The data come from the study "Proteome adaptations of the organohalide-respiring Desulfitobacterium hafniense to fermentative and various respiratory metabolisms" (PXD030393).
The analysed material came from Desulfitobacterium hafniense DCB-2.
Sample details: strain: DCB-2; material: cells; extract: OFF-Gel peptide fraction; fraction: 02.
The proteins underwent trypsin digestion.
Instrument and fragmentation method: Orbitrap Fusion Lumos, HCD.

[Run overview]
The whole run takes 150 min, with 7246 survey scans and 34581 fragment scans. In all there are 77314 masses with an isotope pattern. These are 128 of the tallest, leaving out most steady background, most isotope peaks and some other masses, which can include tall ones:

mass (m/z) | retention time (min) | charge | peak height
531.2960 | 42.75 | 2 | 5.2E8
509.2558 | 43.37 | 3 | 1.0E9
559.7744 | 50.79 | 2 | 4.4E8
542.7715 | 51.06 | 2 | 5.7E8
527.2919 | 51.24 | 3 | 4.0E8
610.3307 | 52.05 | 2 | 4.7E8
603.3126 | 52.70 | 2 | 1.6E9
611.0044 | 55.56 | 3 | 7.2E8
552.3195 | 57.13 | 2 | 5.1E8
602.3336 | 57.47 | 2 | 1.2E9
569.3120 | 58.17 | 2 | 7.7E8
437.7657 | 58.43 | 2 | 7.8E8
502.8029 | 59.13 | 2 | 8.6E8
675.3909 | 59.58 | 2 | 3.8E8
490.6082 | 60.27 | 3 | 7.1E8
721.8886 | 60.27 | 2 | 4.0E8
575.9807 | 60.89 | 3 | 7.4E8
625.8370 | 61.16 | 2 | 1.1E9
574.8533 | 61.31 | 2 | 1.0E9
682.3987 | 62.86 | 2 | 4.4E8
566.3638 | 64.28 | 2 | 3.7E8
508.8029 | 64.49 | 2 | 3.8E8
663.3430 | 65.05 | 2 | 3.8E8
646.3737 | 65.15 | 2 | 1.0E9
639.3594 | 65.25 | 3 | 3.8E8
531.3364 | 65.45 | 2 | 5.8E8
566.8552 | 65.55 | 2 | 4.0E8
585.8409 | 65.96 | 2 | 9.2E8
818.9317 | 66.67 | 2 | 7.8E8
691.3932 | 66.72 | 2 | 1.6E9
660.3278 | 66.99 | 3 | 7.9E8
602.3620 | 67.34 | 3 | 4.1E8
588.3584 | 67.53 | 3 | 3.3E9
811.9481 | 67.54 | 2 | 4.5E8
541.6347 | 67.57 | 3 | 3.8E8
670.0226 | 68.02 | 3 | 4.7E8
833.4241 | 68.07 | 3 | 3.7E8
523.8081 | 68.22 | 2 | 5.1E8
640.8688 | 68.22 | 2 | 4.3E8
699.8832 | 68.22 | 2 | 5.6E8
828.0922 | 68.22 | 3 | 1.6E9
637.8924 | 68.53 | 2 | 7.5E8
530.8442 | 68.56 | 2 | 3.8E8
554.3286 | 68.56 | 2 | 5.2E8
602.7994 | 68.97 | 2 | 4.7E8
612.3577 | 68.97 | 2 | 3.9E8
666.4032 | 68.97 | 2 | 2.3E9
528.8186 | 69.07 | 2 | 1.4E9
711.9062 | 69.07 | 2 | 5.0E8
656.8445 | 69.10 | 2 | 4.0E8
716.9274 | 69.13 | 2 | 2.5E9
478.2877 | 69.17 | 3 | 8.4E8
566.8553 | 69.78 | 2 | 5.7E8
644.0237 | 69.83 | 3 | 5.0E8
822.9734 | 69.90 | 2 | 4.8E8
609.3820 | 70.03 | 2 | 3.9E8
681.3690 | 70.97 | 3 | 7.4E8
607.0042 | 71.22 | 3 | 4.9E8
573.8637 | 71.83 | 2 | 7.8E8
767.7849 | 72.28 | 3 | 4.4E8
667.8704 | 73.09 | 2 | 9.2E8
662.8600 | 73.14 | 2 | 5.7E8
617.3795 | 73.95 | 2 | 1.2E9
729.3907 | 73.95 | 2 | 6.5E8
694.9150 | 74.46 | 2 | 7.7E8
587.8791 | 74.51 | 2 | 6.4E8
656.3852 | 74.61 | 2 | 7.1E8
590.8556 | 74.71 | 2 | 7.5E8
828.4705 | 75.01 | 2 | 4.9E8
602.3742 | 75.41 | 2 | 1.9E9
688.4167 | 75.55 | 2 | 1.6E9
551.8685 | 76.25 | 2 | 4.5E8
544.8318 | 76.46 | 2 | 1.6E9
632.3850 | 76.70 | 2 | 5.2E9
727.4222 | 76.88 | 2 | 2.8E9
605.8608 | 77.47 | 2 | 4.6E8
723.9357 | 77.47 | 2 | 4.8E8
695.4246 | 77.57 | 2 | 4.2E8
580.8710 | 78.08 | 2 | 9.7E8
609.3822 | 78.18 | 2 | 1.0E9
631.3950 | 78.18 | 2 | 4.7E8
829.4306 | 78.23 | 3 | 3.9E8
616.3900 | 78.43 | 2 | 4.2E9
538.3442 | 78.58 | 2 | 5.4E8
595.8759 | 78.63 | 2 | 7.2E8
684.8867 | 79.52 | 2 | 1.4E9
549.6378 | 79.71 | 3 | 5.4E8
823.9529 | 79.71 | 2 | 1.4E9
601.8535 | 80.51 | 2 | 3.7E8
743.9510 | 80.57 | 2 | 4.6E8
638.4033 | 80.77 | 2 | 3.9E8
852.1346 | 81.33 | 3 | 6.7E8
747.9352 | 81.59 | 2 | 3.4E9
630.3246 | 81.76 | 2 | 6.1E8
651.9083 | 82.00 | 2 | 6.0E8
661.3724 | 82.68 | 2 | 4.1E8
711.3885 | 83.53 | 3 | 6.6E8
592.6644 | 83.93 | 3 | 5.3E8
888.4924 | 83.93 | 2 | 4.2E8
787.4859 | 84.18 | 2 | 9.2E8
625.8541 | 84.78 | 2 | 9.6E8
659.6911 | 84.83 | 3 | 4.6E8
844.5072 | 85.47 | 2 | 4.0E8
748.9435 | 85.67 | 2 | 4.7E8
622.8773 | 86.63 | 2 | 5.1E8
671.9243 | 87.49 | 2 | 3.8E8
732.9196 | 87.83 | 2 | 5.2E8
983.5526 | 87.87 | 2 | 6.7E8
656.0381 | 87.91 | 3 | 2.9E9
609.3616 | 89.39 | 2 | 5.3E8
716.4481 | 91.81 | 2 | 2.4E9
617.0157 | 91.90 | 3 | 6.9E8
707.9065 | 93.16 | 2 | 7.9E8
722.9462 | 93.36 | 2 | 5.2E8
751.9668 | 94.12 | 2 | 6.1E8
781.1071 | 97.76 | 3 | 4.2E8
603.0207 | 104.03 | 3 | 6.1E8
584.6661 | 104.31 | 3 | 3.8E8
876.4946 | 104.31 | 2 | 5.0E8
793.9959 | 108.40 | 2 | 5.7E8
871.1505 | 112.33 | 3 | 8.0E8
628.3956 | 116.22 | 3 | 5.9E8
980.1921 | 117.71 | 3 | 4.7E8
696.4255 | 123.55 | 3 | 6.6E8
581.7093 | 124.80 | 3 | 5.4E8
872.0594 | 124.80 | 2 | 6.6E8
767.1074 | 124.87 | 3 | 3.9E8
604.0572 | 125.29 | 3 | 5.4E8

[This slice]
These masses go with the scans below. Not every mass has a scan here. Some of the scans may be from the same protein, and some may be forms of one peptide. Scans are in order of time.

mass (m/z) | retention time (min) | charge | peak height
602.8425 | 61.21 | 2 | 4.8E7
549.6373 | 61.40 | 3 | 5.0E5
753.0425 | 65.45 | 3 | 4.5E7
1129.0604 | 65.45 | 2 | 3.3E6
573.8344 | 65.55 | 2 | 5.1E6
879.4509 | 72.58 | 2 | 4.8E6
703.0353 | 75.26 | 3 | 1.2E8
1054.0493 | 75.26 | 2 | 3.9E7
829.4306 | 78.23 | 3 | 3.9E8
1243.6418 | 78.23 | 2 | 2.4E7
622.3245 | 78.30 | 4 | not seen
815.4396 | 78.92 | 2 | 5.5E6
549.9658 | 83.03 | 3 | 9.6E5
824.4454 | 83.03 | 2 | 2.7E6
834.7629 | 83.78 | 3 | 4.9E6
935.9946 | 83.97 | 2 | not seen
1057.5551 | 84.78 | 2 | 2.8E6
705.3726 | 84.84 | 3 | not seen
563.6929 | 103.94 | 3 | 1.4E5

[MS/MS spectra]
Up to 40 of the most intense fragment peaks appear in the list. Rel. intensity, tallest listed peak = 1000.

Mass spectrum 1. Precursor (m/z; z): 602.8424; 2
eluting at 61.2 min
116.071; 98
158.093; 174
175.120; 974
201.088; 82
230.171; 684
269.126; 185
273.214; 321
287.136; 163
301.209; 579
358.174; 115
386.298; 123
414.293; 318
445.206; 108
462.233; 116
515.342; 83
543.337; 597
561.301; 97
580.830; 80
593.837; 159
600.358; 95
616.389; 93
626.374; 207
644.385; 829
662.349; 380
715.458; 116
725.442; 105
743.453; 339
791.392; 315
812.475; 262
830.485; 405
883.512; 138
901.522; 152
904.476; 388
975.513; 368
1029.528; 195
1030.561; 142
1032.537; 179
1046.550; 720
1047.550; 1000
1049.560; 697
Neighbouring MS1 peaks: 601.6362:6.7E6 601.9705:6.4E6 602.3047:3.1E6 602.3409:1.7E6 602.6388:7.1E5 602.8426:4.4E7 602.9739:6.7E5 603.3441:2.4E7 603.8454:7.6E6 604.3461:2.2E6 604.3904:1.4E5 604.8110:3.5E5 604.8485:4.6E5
Proposed peptide: [+229.1629]-AIETVSAER
Assignment confidence: near certain, 99%
From: Flagellin (Dhaf_4189, B8FTV4)
Explained peaks: 175.12 y1+, 462.23 y4+, 561.30 y5+, 662.35 y6+, 791.39 y7+, 904.48 y8+, 301.21 b1+, 414.29 b2+, 543.34 b3+, 644.39 b4+, 743.45 b5+, 830.49 b6+, 901.52 b7+, 1030.56 b8+, 158.09 y1-NH3+, 287.14 y2-NH3+, 358.17 y3-NH3+, 445.21 y4-NH3+, 626.37 b4-H2O+, 725.44 b5-H2O+, 812.48 b6-H2O+, 883.51 b7-H2O+, 273.21 a1+, 386.30 a2+, 515.34 a3+, 616.39 a4+, 715.46 a5+, 593.84 parent-H2O++, 201.09 int. AE, 230.17 intact tag

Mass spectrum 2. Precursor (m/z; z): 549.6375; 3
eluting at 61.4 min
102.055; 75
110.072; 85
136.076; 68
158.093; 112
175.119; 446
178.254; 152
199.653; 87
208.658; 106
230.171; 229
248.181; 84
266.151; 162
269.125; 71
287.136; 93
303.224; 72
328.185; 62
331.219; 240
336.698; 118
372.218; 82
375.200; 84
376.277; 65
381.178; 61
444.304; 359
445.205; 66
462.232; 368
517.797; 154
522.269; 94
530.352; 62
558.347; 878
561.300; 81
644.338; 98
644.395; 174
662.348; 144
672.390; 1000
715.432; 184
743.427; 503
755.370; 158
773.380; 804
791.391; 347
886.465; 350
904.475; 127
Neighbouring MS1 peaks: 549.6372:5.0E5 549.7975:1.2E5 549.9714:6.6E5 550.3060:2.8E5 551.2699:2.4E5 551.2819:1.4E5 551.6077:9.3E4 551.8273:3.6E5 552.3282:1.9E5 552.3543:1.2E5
Relative to scan 1, this peptide measures about 442.22 Da heavier. The peaks in common include that scan's y1+, y4+, y5+, y6+, y7+ and y8+. Shifted by that mass: scan 1's b1+ to 743.43 (b5+ here).
Proposed peptide: [+229.1629]-TINNAIETVSAER
Assignment confidence: near certain, 99%
From: Flagellin (Dhaf_4189, B8FTV4)
Explained peaks: 175.12 y1+, 375.20 y3+, 462.23 y4+, 561.30 y5+, 662.35 y6+, 791.39 y7+, 904.48 y8+, 331.22 b1+, 444.30 b2+, 558.35 b3+, 672.39 b4+, 743.43 b5+, 158.09 y1-NH3+, 287.14 y2-NH3+, 445.21 y4-NH3+, 644.34 y6-H2O+, 773.38 y7-H2O+, 886.47 y8-H2O+, 303.22 a1+, 530.35 a3+, 644.40 a4+, 715.43 a5+, 102.06 immonium E, 230.17 intact tag

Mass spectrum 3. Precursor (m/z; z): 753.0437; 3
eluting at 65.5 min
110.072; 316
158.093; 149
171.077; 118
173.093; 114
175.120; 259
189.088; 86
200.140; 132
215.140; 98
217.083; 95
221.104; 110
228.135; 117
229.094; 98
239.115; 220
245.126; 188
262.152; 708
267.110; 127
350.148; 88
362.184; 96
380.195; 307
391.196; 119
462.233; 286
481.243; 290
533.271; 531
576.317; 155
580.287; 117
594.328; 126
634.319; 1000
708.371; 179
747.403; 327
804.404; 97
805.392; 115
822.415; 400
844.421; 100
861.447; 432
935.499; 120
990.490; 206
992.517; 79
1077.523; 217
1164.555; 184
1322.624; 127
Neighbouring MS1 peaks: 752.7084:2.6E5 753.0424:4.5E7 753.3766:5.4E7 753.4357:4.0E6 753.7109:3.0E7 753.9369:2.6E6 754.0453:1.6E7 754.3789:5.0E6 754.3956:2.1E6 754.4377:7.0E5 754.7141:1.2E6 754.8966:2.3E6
Proposed peptide: LEHTINNLGTSSENLTAAESR
Assignment confidence: near certain, 99%
From: Flagellin (Dhaf_4189, B8FTV4)
Explained peaks: 175.12 y1+, 262.15 y2+, 391.20 y3+, 462.23 y4+, 533.27 y5+, 634.32 y6+, 747.40 y7+, 861.45 y8+, 990.49 y9+, 1077.52 y10+, 1164.56 y11+, 1322.62 y13+, 380.20 b3+, 481.24 b4+, 594.33 b5+, 708.37 b6+, 822.42 b7+, 935.50 b8+, 992.52 b9+, 158.09 y1-NH3+, 245.13 y2-NH3+, 844.42 y8-NH3+, 362.18 b3-H2O+, 576.32 b5-H2O+, 804.40 b7-H2O+, 805.39 b7-NH3+, 215.14 a2+, 171.08 int. TS-H2O, 173.09 int. TA, 189.09 int. TS, 200.14 int. IN-CO, 217.08 int. SE, 221.10 int. HT-H2O, 228.14 int. IN, 229.09 int. NN, 239.12 int. HT, 267.11 int. EH, 110.07 immonium H

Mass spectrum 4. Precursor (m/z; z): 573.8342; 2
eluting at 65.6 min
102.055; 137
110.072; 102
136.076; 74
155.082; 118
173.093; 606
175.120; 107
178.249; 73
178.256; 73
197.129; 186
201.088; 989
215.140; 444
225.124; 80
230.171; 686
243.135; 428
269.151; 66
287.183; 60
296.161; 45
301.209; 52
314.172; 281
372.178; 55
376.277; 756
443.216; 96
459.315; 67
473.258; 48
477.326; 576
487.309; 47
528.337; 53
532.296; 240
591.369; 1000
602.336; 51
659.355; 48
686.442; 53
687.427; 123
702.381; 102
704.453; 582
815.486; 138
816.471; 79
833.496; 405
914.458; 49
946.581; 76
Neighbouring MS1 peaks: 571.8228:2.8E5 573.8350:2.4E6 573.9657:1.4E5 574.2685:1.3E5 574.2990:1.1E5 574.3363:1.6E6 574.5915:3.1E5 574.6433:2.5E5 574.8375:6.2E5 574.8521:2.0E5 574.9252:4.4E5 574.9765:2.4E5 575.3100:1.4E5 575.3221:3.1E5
Proposed peptide: AEIELNTK[+229.1629]
Assignment confidence: near certain, 99%
From: Flagellin (Dhaf_4189, B8FTV4)
Explained peaks: 376.28 y1+, 477.33 y2+, 591.37 y3+, 704.45 y4+, 833.50 y5+, 946.58 y6+, 201.09 b2+, 314.17 b3+, 443.22 b4+, 459.32 y2-H2O+, 686.44 y4-H2O+, 687.43 y4-NH3+, 815.49 y5-H2O+, 816.47 y5-NH3+, 296.16 b3-H2O+, 173.09 a2+, 215.14 int. EI-CO, 225.12 int. EI-H2O, 243.14 int. EI, 372.18 int. EIE, 102.06 immonium E, 230.17 intact tag

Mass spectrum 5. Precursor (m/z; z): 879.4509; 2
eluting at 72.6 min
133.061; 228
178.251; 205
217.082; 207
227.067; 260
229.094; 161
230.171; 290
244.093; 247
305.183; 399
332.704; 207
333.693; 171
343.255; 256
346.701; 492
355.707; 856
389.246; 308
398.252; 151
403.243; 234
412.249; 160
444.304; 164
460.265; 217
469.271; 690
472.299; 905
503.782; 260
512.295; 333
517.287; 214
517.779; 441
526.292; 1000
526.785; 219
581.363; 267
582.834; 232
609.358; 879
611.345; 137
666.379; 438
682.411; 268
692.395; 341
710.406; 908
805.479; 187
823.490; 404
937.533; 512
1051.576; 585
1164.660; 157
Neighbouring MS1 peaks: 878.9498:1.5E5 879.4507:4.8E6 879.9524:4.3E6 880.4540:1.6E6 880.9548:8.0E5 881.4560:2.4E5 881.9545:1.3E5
Proposed peptide: [+229.1629]-LEHTINNLGTSSEN
Assignment confidence: near certain, 99%
From: Flagellin (Dhaf_4189, B8FTV4)
Explained peaks: 133.06 y1+, 343.26 b1+, 472.30 b2+, 609.36 b3+, 710.41 b4+, 823.49 b5+, 937.53 b6+, 1051.58 b7+, 526.29 b7++, 1164.66 b8+, 582.83 b8++, 611.35 b9++, 244.09 y2-H2O+, 692.40 b4-H2O+, 805.48 b5-H2O+, 517.29 b7-H2O++, 517.78 b7-NH3++, 444.30 a2+, 581.36 a3+, 682.41 a4+, 217.08 int. SE, 229.09 int. NN, 230.17 intact tag

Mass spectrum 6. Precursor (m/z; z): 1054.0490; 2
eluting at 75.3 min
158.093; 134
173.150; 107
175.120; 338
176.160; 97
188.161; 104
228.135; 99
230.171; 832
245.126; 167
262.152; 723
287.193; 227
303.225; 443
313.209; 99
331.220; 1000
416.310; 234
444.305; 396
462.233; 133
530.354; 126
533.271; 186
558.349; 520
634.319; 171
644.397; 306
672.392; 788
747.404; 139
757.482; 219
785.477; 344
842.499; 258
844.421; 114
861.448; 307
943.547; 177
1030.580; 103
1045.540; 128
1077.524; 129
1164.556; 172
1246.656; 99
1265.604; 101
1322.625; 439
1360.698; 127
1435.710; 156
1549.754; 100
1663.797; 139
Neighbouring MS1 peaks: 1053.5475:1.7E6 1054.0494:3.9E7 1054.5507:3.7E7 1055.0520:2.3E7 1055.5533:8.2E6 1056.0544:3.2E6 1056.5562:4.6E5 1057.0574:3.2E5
Against scan 3, this peptide measures about 150.03 Da lighter. The peaks in common include scan 3's y4+, y5+, y6+, y7+, y8+, y10+, y11+ and y13+. Moved by the same mass: that scan's b4+ to 331.22 (b1+ here), b5+ to 444.31 (b2+ here), b6+ to 558.35 (b3+ here), b7+ to 672.39 (b4+ here), b8+ to 785.48 (b5+ here).
Proposed peptide: [+229.1629]-TINNLGTSSENLTAAESR
Assignment confidence: near certain, 99%
From: Flagellin (Dhaf_4189, B8FTV4)
Explained peaks: 175.12 y1+, 262.15 y2+, 462.23 y4+, 533.27 y5+, 634.32 y6+, 747.40 y7+, 861.45 y8+, 1077.52 y10+, 1164.56 y11+, 1265.60 y12+, 1322.63 y13+, 1435.71 y14+, 1549.75 y15+, 1663.80 y16+, 331.22 b1+, 444.31 b2+, 558.35 b3+, 672.39 b4+, 785.48 b5+, 842.50 b6+, 943.55 b7+, 1030.58 b8+, 1246.66 b10+, 1360.70 b11+, 158.09 y1-NH3+, 245.13 y2-NH3+, 844.42 y8-NH3+, 303.23 a1+, 416.31 a2+, 530.35 a3+, 644.40 a4+, 757.48 a5+, 1045.54 parent-NH3++, 228.14 int. IN, 230.17 intact tag

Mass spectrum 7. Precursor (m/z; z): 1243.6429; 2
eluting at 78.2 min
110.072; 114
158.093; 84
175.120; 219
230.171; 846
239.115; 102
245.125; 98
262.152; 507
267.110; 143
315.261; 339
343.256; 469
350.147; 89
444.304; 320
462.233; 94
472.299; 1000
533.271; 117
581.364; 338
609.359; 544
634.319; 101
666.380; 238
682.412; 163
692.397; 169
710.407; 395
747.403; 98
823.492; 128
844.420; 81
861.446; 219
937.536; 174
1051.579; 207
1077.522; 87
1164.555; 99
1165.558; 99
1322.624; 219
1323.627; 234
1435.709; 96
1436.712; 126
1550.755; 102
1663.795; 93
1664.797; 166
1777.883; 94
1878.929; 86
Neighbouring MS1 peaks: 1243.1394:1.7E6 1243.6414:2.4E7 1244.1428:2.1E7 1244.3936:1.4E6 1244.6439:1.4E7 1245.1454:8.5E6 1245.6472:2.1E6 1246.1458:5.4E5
Relative to scan 3, the neutral mass is about 229.16 Da heavier. The peaks in common include that scan's y4+, y5+, y6+, y7+, y8+, y10+, y11+ and y13+. Shifted by that mass: scan 3's b3+ to 609.36, b4+ to 710.41, b5+ to 823.49, b6+ to 937.54, b7+ to 1051.58.
Proposed peptide: [+229.1629]-LEHTINNLGTSSENLTAAESR
Assignment confidence: near certain, 99%
From: Flagellin (Dhaf_4189, B8FTV4)
Explained peaks: 175.12 y1+, 262.15 y2+, 462.23 y4+, 533.27 y5+, 634.32 y6+, 747.40 y7+, 861.45 y8+, 1077.52 y10+, 1164.56 y11+, 1322.62 y13+, 1435.71 y14+, 1663.80 y16+, 343.26 b1+, 472.30 b2+, 609.36 b3+, 710.41 b4+, 823.49 b5+, 937.54 b6+, 1051.58 b7+, 158.09 y1-NH3+, 245.13 y2-NH3+, 844.42 y8-NH3+, 692.40 b4-H2O+, 315.26 a1+, 444.30 a2+, 581.36 a3+, 682.41 a4+, 239.12 int. HT, 267.11 int. EH, 110.07 immonium H, 230.17 intact tag, 1165.56 y11+ isotope, 1323.63 y13+ isotope, 1436.71 y14+ isotope, 1664.80 y16+ isotope

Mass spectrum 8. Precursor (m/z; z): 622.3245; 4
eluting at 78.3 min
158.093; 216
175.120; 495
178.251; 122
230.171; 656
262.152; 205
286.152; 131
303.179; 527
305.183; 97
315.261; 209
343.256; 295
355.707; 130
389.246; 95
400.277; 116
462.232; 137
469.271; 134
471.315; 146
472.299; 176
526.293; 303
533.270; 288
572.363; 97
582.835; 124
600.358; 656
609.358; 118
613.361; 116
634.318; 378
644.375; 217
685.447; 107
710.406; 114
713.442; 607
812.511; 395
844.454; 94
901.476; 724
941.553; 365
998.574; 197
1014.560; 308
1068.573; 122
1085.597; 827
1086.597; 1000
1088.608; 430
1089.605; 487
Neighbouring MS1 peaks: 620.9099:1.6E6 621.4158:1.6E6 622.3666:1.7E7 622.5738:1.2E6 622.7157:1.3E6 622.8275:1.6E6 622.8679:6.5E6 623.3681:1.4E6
The same neutral mass as scan 7, at another charge and at about the same time. Recurring here: scan 7's b2+, b3+, b4+, y1+, y2+, y4+, y5+ and y6+.
Proposed peptide: [+229.1629]-LEHTINNLGTSSENLTAAESR
Assignment confidence: near certain, 99%
From: Flagellin (Dhaf_4189, B8FTV4)
Explained peaks: 175.12 y1+, 262.15 y2+, 462.23 y4+, 533.27 y5+, 634.32 y6+, 343.26 b1+, 472.30 b2+, 609.36 b3+, 305.18 b3++, 710.41 b4+, 355.71 b4++, 469.27 b6++, 526.29 b7++, 582.84 b8++, 158.09 y1-NH3+, 315.26 a1+, 230.17 intact tag

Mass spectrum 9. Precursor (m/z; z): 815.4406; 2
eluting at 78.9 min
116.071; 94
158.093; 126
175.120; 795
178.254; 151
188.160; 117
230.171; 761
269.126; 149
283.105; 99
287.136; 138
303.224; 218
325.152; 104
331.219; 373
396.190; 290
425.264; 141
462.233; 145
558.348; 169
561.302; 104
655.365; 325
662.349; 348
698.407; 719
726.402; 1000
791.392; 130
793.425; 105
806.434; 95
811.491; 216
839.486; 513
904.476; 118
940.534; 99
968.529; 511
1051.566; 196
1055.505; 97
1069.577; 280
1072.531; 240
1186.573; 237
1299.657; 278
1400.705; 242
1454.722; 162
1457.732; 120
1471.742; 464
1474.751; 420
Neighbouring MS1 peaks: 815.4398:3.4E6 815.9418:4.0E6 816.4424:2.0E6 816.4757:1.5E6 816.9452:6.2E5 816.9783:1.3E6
Relative to scan 2, this peptide measures about 17.02 Da lighter. Recurring here: that scan's b1+, b3+, y1+, y4+, y5+, y6+, y7+ and y8+. Moved by the same mass: that scan's b4+ to 655.37, b5+ to 726.40.
Proposed peptide: [+229.1629]-TINN[-17.0265]AIETVSAER
Assignment confidence: likely, 75%
From: Flagellin (Dhaf_4189, B8FTV4), if the peptide is right
Explained peaks: 175.12 y1+, 462.23 y4+, 561.30 y5+, 662.35 y6+, 791.39 y7+, 904.48 y8+, 1072.53 y10+, 1186.57 y11+, 1299.66 y12+, 331.22 b1+, 558.35 b3+, 655.37 b4+, 726.40 b5+, 839.49 b6+, 968.53 b7+, 1069.58 b8+, 158.09 y1-NH3+, 287.14 y2-NH3+, 1055.51 y10-NH3+, 1051.57 b8-H2O+, 303.22 a1+, 698.41 a5+, 811.49 a6+, 940.53 a7+, 806.43 parent-H2O++, 283.11 int. NN[-17.0265]A, 325.15 int. INN[-17.0265], 396.19 int. INN[-17.0265]A, 230.17 intact tag

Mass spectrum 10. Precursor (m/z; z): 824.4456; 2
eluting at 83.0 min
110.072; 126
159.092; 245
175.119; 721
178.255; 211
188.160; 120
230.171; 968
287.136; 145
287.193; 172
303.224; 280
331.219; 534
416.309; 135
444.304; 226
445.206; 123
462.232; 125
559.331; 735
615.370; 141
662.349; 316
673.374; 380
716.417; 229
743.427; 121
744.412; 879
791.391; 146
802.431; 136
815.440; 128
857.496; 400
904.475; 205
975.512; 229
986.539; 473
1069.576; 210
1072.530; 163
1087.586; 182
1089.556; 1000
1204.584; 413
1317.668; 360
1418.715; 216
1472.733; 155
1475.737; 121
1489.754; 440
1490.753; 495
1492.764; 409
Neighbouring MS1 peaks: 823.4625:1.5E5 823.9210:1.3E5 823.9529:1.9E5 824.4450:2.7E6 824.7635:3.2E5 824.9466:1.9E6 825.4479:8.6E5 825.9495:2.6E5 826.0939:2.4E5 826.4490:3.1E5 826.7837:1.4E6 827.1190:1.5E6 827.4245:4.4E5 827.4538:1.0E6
Relative to scan 2, the neutral mass is about 0.99 Da heavier. The peaks in common include that scan's b1+, b2+, y1+, y4+, y6+, y7+ and y8+. Shifted by that mass: that scan's b3+ to 559.33, b4+ to 673.37, b5+ to 744.41.
Proposed peptide: [+229.1629]-TIN[+0.9840]NAIETVSAER
Assignment confidence: near certain, 99%
From: Flagellin (Dhaf_4189, B8FTV4)
Explained peaks: 175.12 y1+, 462.23 y4+, 662.35 y6+, 791.39 y7+, 904.48 y8+, 975.51 y9+, 1089.56 y10+, 1204.58 y11+, 1317.67 y12+, 331.22 b1+, 444.30 b2+, 559.33 b3+, 673.37 b4+, 744.41 b5+, 857.50 b6+, 986.54 b7+, 1087.59 b8+, 287.14 y2-NH3+, 445.21 y4-NH3+, 1072.53 y10-NH3+, 1069.58 b8-H2O+, 303.22 a1+, 416.31 a2+, 716.42 a5+, 815.44 parent-H2O++, 230.17 intact tag

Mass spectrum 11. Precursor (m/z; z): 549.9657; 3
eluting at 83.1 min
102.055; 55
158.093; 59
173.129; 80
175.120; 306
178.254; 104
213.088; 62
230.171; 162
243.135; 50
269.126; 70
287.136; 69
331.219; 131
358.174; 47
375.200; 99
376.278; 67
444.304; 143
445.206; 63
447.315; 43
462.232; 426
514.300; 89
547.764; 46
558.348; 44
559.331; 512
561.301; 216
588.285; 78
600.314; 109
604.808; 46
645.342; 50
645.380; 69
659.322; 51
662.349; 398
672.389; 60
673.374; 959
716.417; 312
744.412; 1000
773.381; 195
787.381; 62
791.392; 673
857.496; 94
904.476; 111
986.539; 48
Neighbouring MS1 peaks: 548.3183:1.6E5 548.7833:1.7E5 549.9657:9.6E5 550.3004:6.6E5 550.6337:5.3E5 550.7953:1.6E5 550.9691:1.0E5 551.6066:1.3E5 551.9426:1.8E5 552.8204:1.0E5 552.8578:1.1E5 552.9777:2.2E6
Same neutral mass as scan 10, at another charge and at about the same time. Recurring here: that scan's b5+, b6+, b7+, y1+, y4+, y6+, y7+ and y8+.
Proposed peptide: [+229.1629]-TIN[+0.9840]NAIETVSAER
Assignment confidence: likely, 75%
Close rivals: [+229.1629]-TINN[+0.9840]AIETVSAER - long shot, 20%
From: Flagellin (Dhaf_4189, B8FTV4)
Explained peaks for the first candidate: 175.12 y1+, 375.20 y3+, 462.23 y4+, 561.30 y5+, 662.35 y6+, 791.39 y7+, 904.48 y8+, 331.22 b1+, 444.30 b2+, 559.33 b3+, 673.37 b4+, 744.41 b5+, 857.50 b6+, 986.54 b7+, 158.09 y1-NH3+, 287.14 y2-NH3+, 358.17 y3-NH3+, 445.21 y4-NH3+, 773.38 y7-H2O+, 645.38 a4+, 716.42 a5+, 243.14 int. IE, 102.06 immonium E, 230.17 intact tag

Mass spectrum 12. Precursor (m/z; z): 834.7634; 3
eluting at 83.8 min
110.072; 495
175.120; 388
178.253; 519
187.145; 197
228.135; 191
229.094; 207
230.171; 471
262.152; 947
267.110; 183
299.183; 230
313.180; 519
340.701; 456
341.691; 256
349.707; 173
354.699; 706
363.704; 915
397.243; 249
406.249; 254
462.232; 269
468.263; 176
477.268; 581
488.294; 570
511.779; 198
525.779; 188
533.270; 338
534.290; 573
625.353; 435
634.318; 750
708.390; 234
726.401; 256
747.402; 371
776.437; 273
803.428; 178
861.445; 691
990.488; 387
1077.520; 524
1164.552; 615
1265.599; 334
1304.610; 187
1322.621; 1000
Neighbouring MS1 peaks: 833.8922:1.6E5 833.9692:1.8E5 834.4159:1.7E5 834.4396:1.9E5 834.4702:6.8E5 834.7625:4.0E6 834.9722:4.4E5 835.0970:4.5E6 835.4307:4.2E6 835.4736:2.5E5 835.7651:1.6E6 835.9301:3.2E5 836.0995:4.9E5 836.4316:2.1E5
Proposed peptide: unidentified

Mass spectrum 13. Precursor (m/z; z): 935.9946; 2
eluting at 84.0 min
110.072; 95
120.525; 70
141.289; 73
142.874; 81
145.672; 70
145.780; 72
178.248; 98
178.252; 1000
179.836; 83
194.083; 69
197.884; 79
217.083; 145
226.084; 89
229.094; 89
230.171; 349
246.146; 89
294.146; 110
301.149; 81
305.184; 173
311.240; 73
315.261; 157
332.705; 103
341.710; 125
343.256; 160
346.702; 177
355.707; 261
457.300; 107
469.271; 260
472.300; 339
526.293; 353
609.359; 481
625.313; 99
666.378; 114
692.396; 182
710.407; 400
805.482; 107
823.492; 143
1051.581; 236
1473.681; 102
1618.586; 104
Relative to scan 5, the neutral mass is about 113.09 Da heavier. Shared peaks include scan 5's b1+, b2+, b3+, b4+, b5+, b7+ and b7++. Shifted by that mass: that scan's y1+ to 246.15 (y2+ here).
Proposed peptide: [+229.1629]-LEHTINNLGTSSENL
Assignment confidence: near certain, 99%
From: Flagellin (Dhaf_4189, B8FTV4)
Explained peaks: 246.15 y2+, 343.26 b1+, 472.30 b2+, 609.36 b3+, 710.41 b4+, 823.49 b5+, 1051.58 b7+, 526.29 b7++, 692.40 b4-H2O+, 805.48 b5-H2O+, 315.26 a1+, 110.07 immonium H, 230.17 intact tag

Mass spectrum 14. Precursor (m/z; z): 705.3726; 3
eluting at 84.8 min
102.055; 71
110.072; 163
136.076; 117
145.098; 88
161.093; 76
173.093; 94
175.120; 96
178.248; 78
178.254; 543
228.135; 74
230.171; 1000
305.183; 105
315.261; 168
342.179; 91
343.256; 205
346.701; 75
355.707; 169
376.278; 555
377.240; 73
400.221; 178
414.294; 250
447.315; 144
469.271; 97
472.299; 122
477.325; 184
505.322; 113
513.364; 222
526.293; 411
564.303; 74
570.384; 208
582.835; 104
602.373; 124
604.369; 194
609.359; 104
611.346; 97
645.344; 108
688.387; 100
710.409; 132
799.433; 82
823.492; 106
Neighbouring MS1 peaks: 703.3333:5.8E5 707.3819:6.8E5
Compared with scan 13, the neutral mass is about 243.12 Da heavier. Shared peaks include scan 13's b1+, b2+, b3+, b4+, b5+ and b7++.
Proposed peptide: [+229.1629]-LEHTINNLGTSSENLTAA
Assignment confidence: near certain, 99%
From: Flagellin (Dhaf_4189, B8FTV4)
Explained peaks: 161.09 y2+, 343.26 b1+, 472.30 b2+, 609.36 b3+, 305.18 b3++, 710.41 b4+, 355.71 b4++, 823.49 b5+, 469.27 b6++, 526.29 b7++, 582.84 b8++, 611.35 b9++, 346.70 b4-H2O++, 315.26 a1+, 342.18 int. INN, 400.22 int. NLTA, 102.06 immonium E, 110.07 immonium H, 230.17 intact tag

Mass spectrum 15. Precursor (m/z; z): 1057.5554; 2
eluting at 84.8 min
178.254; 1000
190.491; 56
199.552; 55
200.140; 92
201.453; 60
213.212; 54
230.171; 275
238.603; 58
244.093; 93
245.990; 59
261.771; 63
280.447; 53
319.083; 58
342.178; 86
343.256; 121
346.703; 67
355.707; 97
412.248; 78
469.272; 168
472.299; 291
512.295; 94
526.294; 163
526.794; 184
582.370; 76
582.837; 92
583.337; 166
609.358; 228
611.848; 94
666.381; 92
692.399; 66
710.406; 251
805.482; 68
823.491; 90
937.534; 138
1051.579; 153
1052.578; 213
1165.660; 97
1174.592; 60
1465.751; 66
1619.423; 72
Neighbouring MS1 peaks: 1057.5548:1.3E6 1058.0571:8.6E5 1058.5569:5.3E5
Same neutral mass as scan 14, in a different charge state and at about the same time. The peaks in common include scan 14's b1+, b2+, b3+, b4+ and b5+.
Proposed peptide: [+229.1629]-LEHTINNLGTSSENLTAA
Assignment confidence: very likely, 90%
From: Flagellin (Dhaf_4189, B8FTV4)
Explained peaks: 343.26 b1+, 472.30 b2+, 609.36 b3+, 710.41 b4+, 823.49 b5+, 937.53 b6+, 1051.58 b7+, 692.40 b4-H2O+, 805.48 b5-H2O+, 342.18 int. INN, 230.17 intact tag

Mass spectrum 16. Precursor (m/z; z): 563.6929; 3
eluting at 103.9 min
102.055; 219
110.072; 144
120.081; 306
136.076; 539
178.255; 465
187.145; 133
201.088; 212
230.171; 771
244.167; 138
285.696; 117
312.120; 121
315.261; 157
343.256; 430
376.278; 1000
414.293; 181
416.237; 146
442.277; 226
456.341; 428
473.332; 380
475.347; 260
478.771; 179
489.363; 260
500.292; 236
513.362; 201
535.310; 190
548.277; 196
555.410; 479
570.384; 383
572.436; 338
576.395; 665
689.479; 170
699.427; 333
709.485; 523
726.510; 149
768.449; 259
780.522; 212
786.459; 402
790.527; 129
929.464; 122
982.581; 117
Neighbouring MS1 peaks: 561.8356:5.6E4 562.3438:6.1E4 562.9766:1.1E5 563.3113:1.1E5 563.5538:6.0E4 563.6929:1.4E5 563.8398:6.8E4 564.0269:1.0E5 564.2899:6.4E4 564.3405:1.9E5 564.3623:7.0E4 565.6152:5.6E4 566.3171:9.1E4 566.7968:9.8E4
Proposed peptide: [+229.1629]-LAVGESITISIK[+229.1629]
Assignment confidence: near certain, 99%
From: Flagellin (Dhaf_4189, B8FTV4)
Explained peaks: 376.28 y1+, 489.36 y2+, 576.40 y3+, 689.48 y4+, 790.53 y5+, 343.26 b1+, 414.29 b2+, 513.36 b3+, 570.38 b4+, 699.43 b5+, 786.46 b6+, 768.45 b6-H2O+, 982.58 b8-H2O+, 315.26 a1+, 102.06 immonium E, 230.17 intact tag

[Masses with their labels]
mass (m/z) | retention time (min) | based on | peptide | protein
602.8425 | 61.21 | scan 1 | [+229.1629]-AIETVSAER | Flagellin (B8FTV4)
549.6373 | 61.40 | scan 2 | [+229.1629]-TINNAIETVSAER | Flagellin (B8FTV4)
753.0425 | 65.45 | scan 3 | LEHTINNLGTSSENLTAAESR | Flagellin (B8FTV4)
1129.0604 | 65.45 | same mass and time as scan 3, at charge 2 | LEHTINNLGTSSENLTAAESR | Flagellin (B8FTV4)
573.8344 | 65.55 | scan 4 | AEIELNTK[+229.1629] | Flagellin (B8FTV4)
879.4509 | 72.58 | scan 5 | [+229.1629]-LEHTINNLGTSSEN | Flagellin (B8FTV4)
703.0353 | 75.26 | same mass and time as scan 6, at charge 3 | [+229.1629]-TINNLGTSSENLTAAESR | Flagellin (B8FTV4)
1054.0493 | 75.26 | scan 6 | [+229.1629]-TINNLGTSSENLTAAESR | Flagellin (B8FTV4)
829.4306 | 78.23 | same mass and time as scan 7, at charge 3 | [+229.1629]-LEHTINNLGTSSENLTAAESR | Flagellin (B8FTV4)
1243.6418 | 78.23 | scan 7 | [+229.1629]-LEHTINNLGTSSENLTAAESR | Flagellin (B8FTV4)
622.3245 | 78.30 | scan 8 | [+229.1629]-LEHTINNLGTSSENLTAAESR | Flagellin (B8FTV4)
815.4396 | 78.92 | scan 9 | [+229.1629]-TINN[-17.0265]AIETVSAER (uncertain) | Flagellin (B8FTV4), if the peptide is right
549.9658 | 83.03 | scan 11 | [+229.1629]-TIN[+0.9840]NAIETVSAER (site uncertain) | Flagellin (B8FTV4)
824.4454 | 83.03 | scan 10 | [+229.1629]-TIN[+0.9840]NAIETVSAER | Flagellin (B8FTV4)
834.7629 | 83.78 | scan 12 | not assigned | -
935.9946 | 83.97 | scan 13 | [+229.1629]-LEHTINNLGTSSENL | Flagellin (B8FTV4)
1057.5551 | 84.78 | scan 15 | [+229.1629]-LEHTINNLGTSSENLTAA | Flagellin (B8FTV4)
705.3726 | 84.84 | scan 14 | [+229.1629]-LEHTINNLGTSSENLTAA | Flagellin (B8FTV4)
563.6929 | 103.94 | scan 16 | [+229.1629]-LAVGESITISIK[+229.1629] | Flagellin (B8FTV4)

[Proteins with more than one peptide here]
- Scans 1, 2, 3, 4, 5, 6, 7, 8, 10, 11, 13, 14, 15 and 16: 9 peptides of Flagellin (Dhaf_4189, B8FTV4). These scans cover residues 151-158, 229-240, 301-313 and 323-343 of its 385 residues. Scan 9 may belong here too.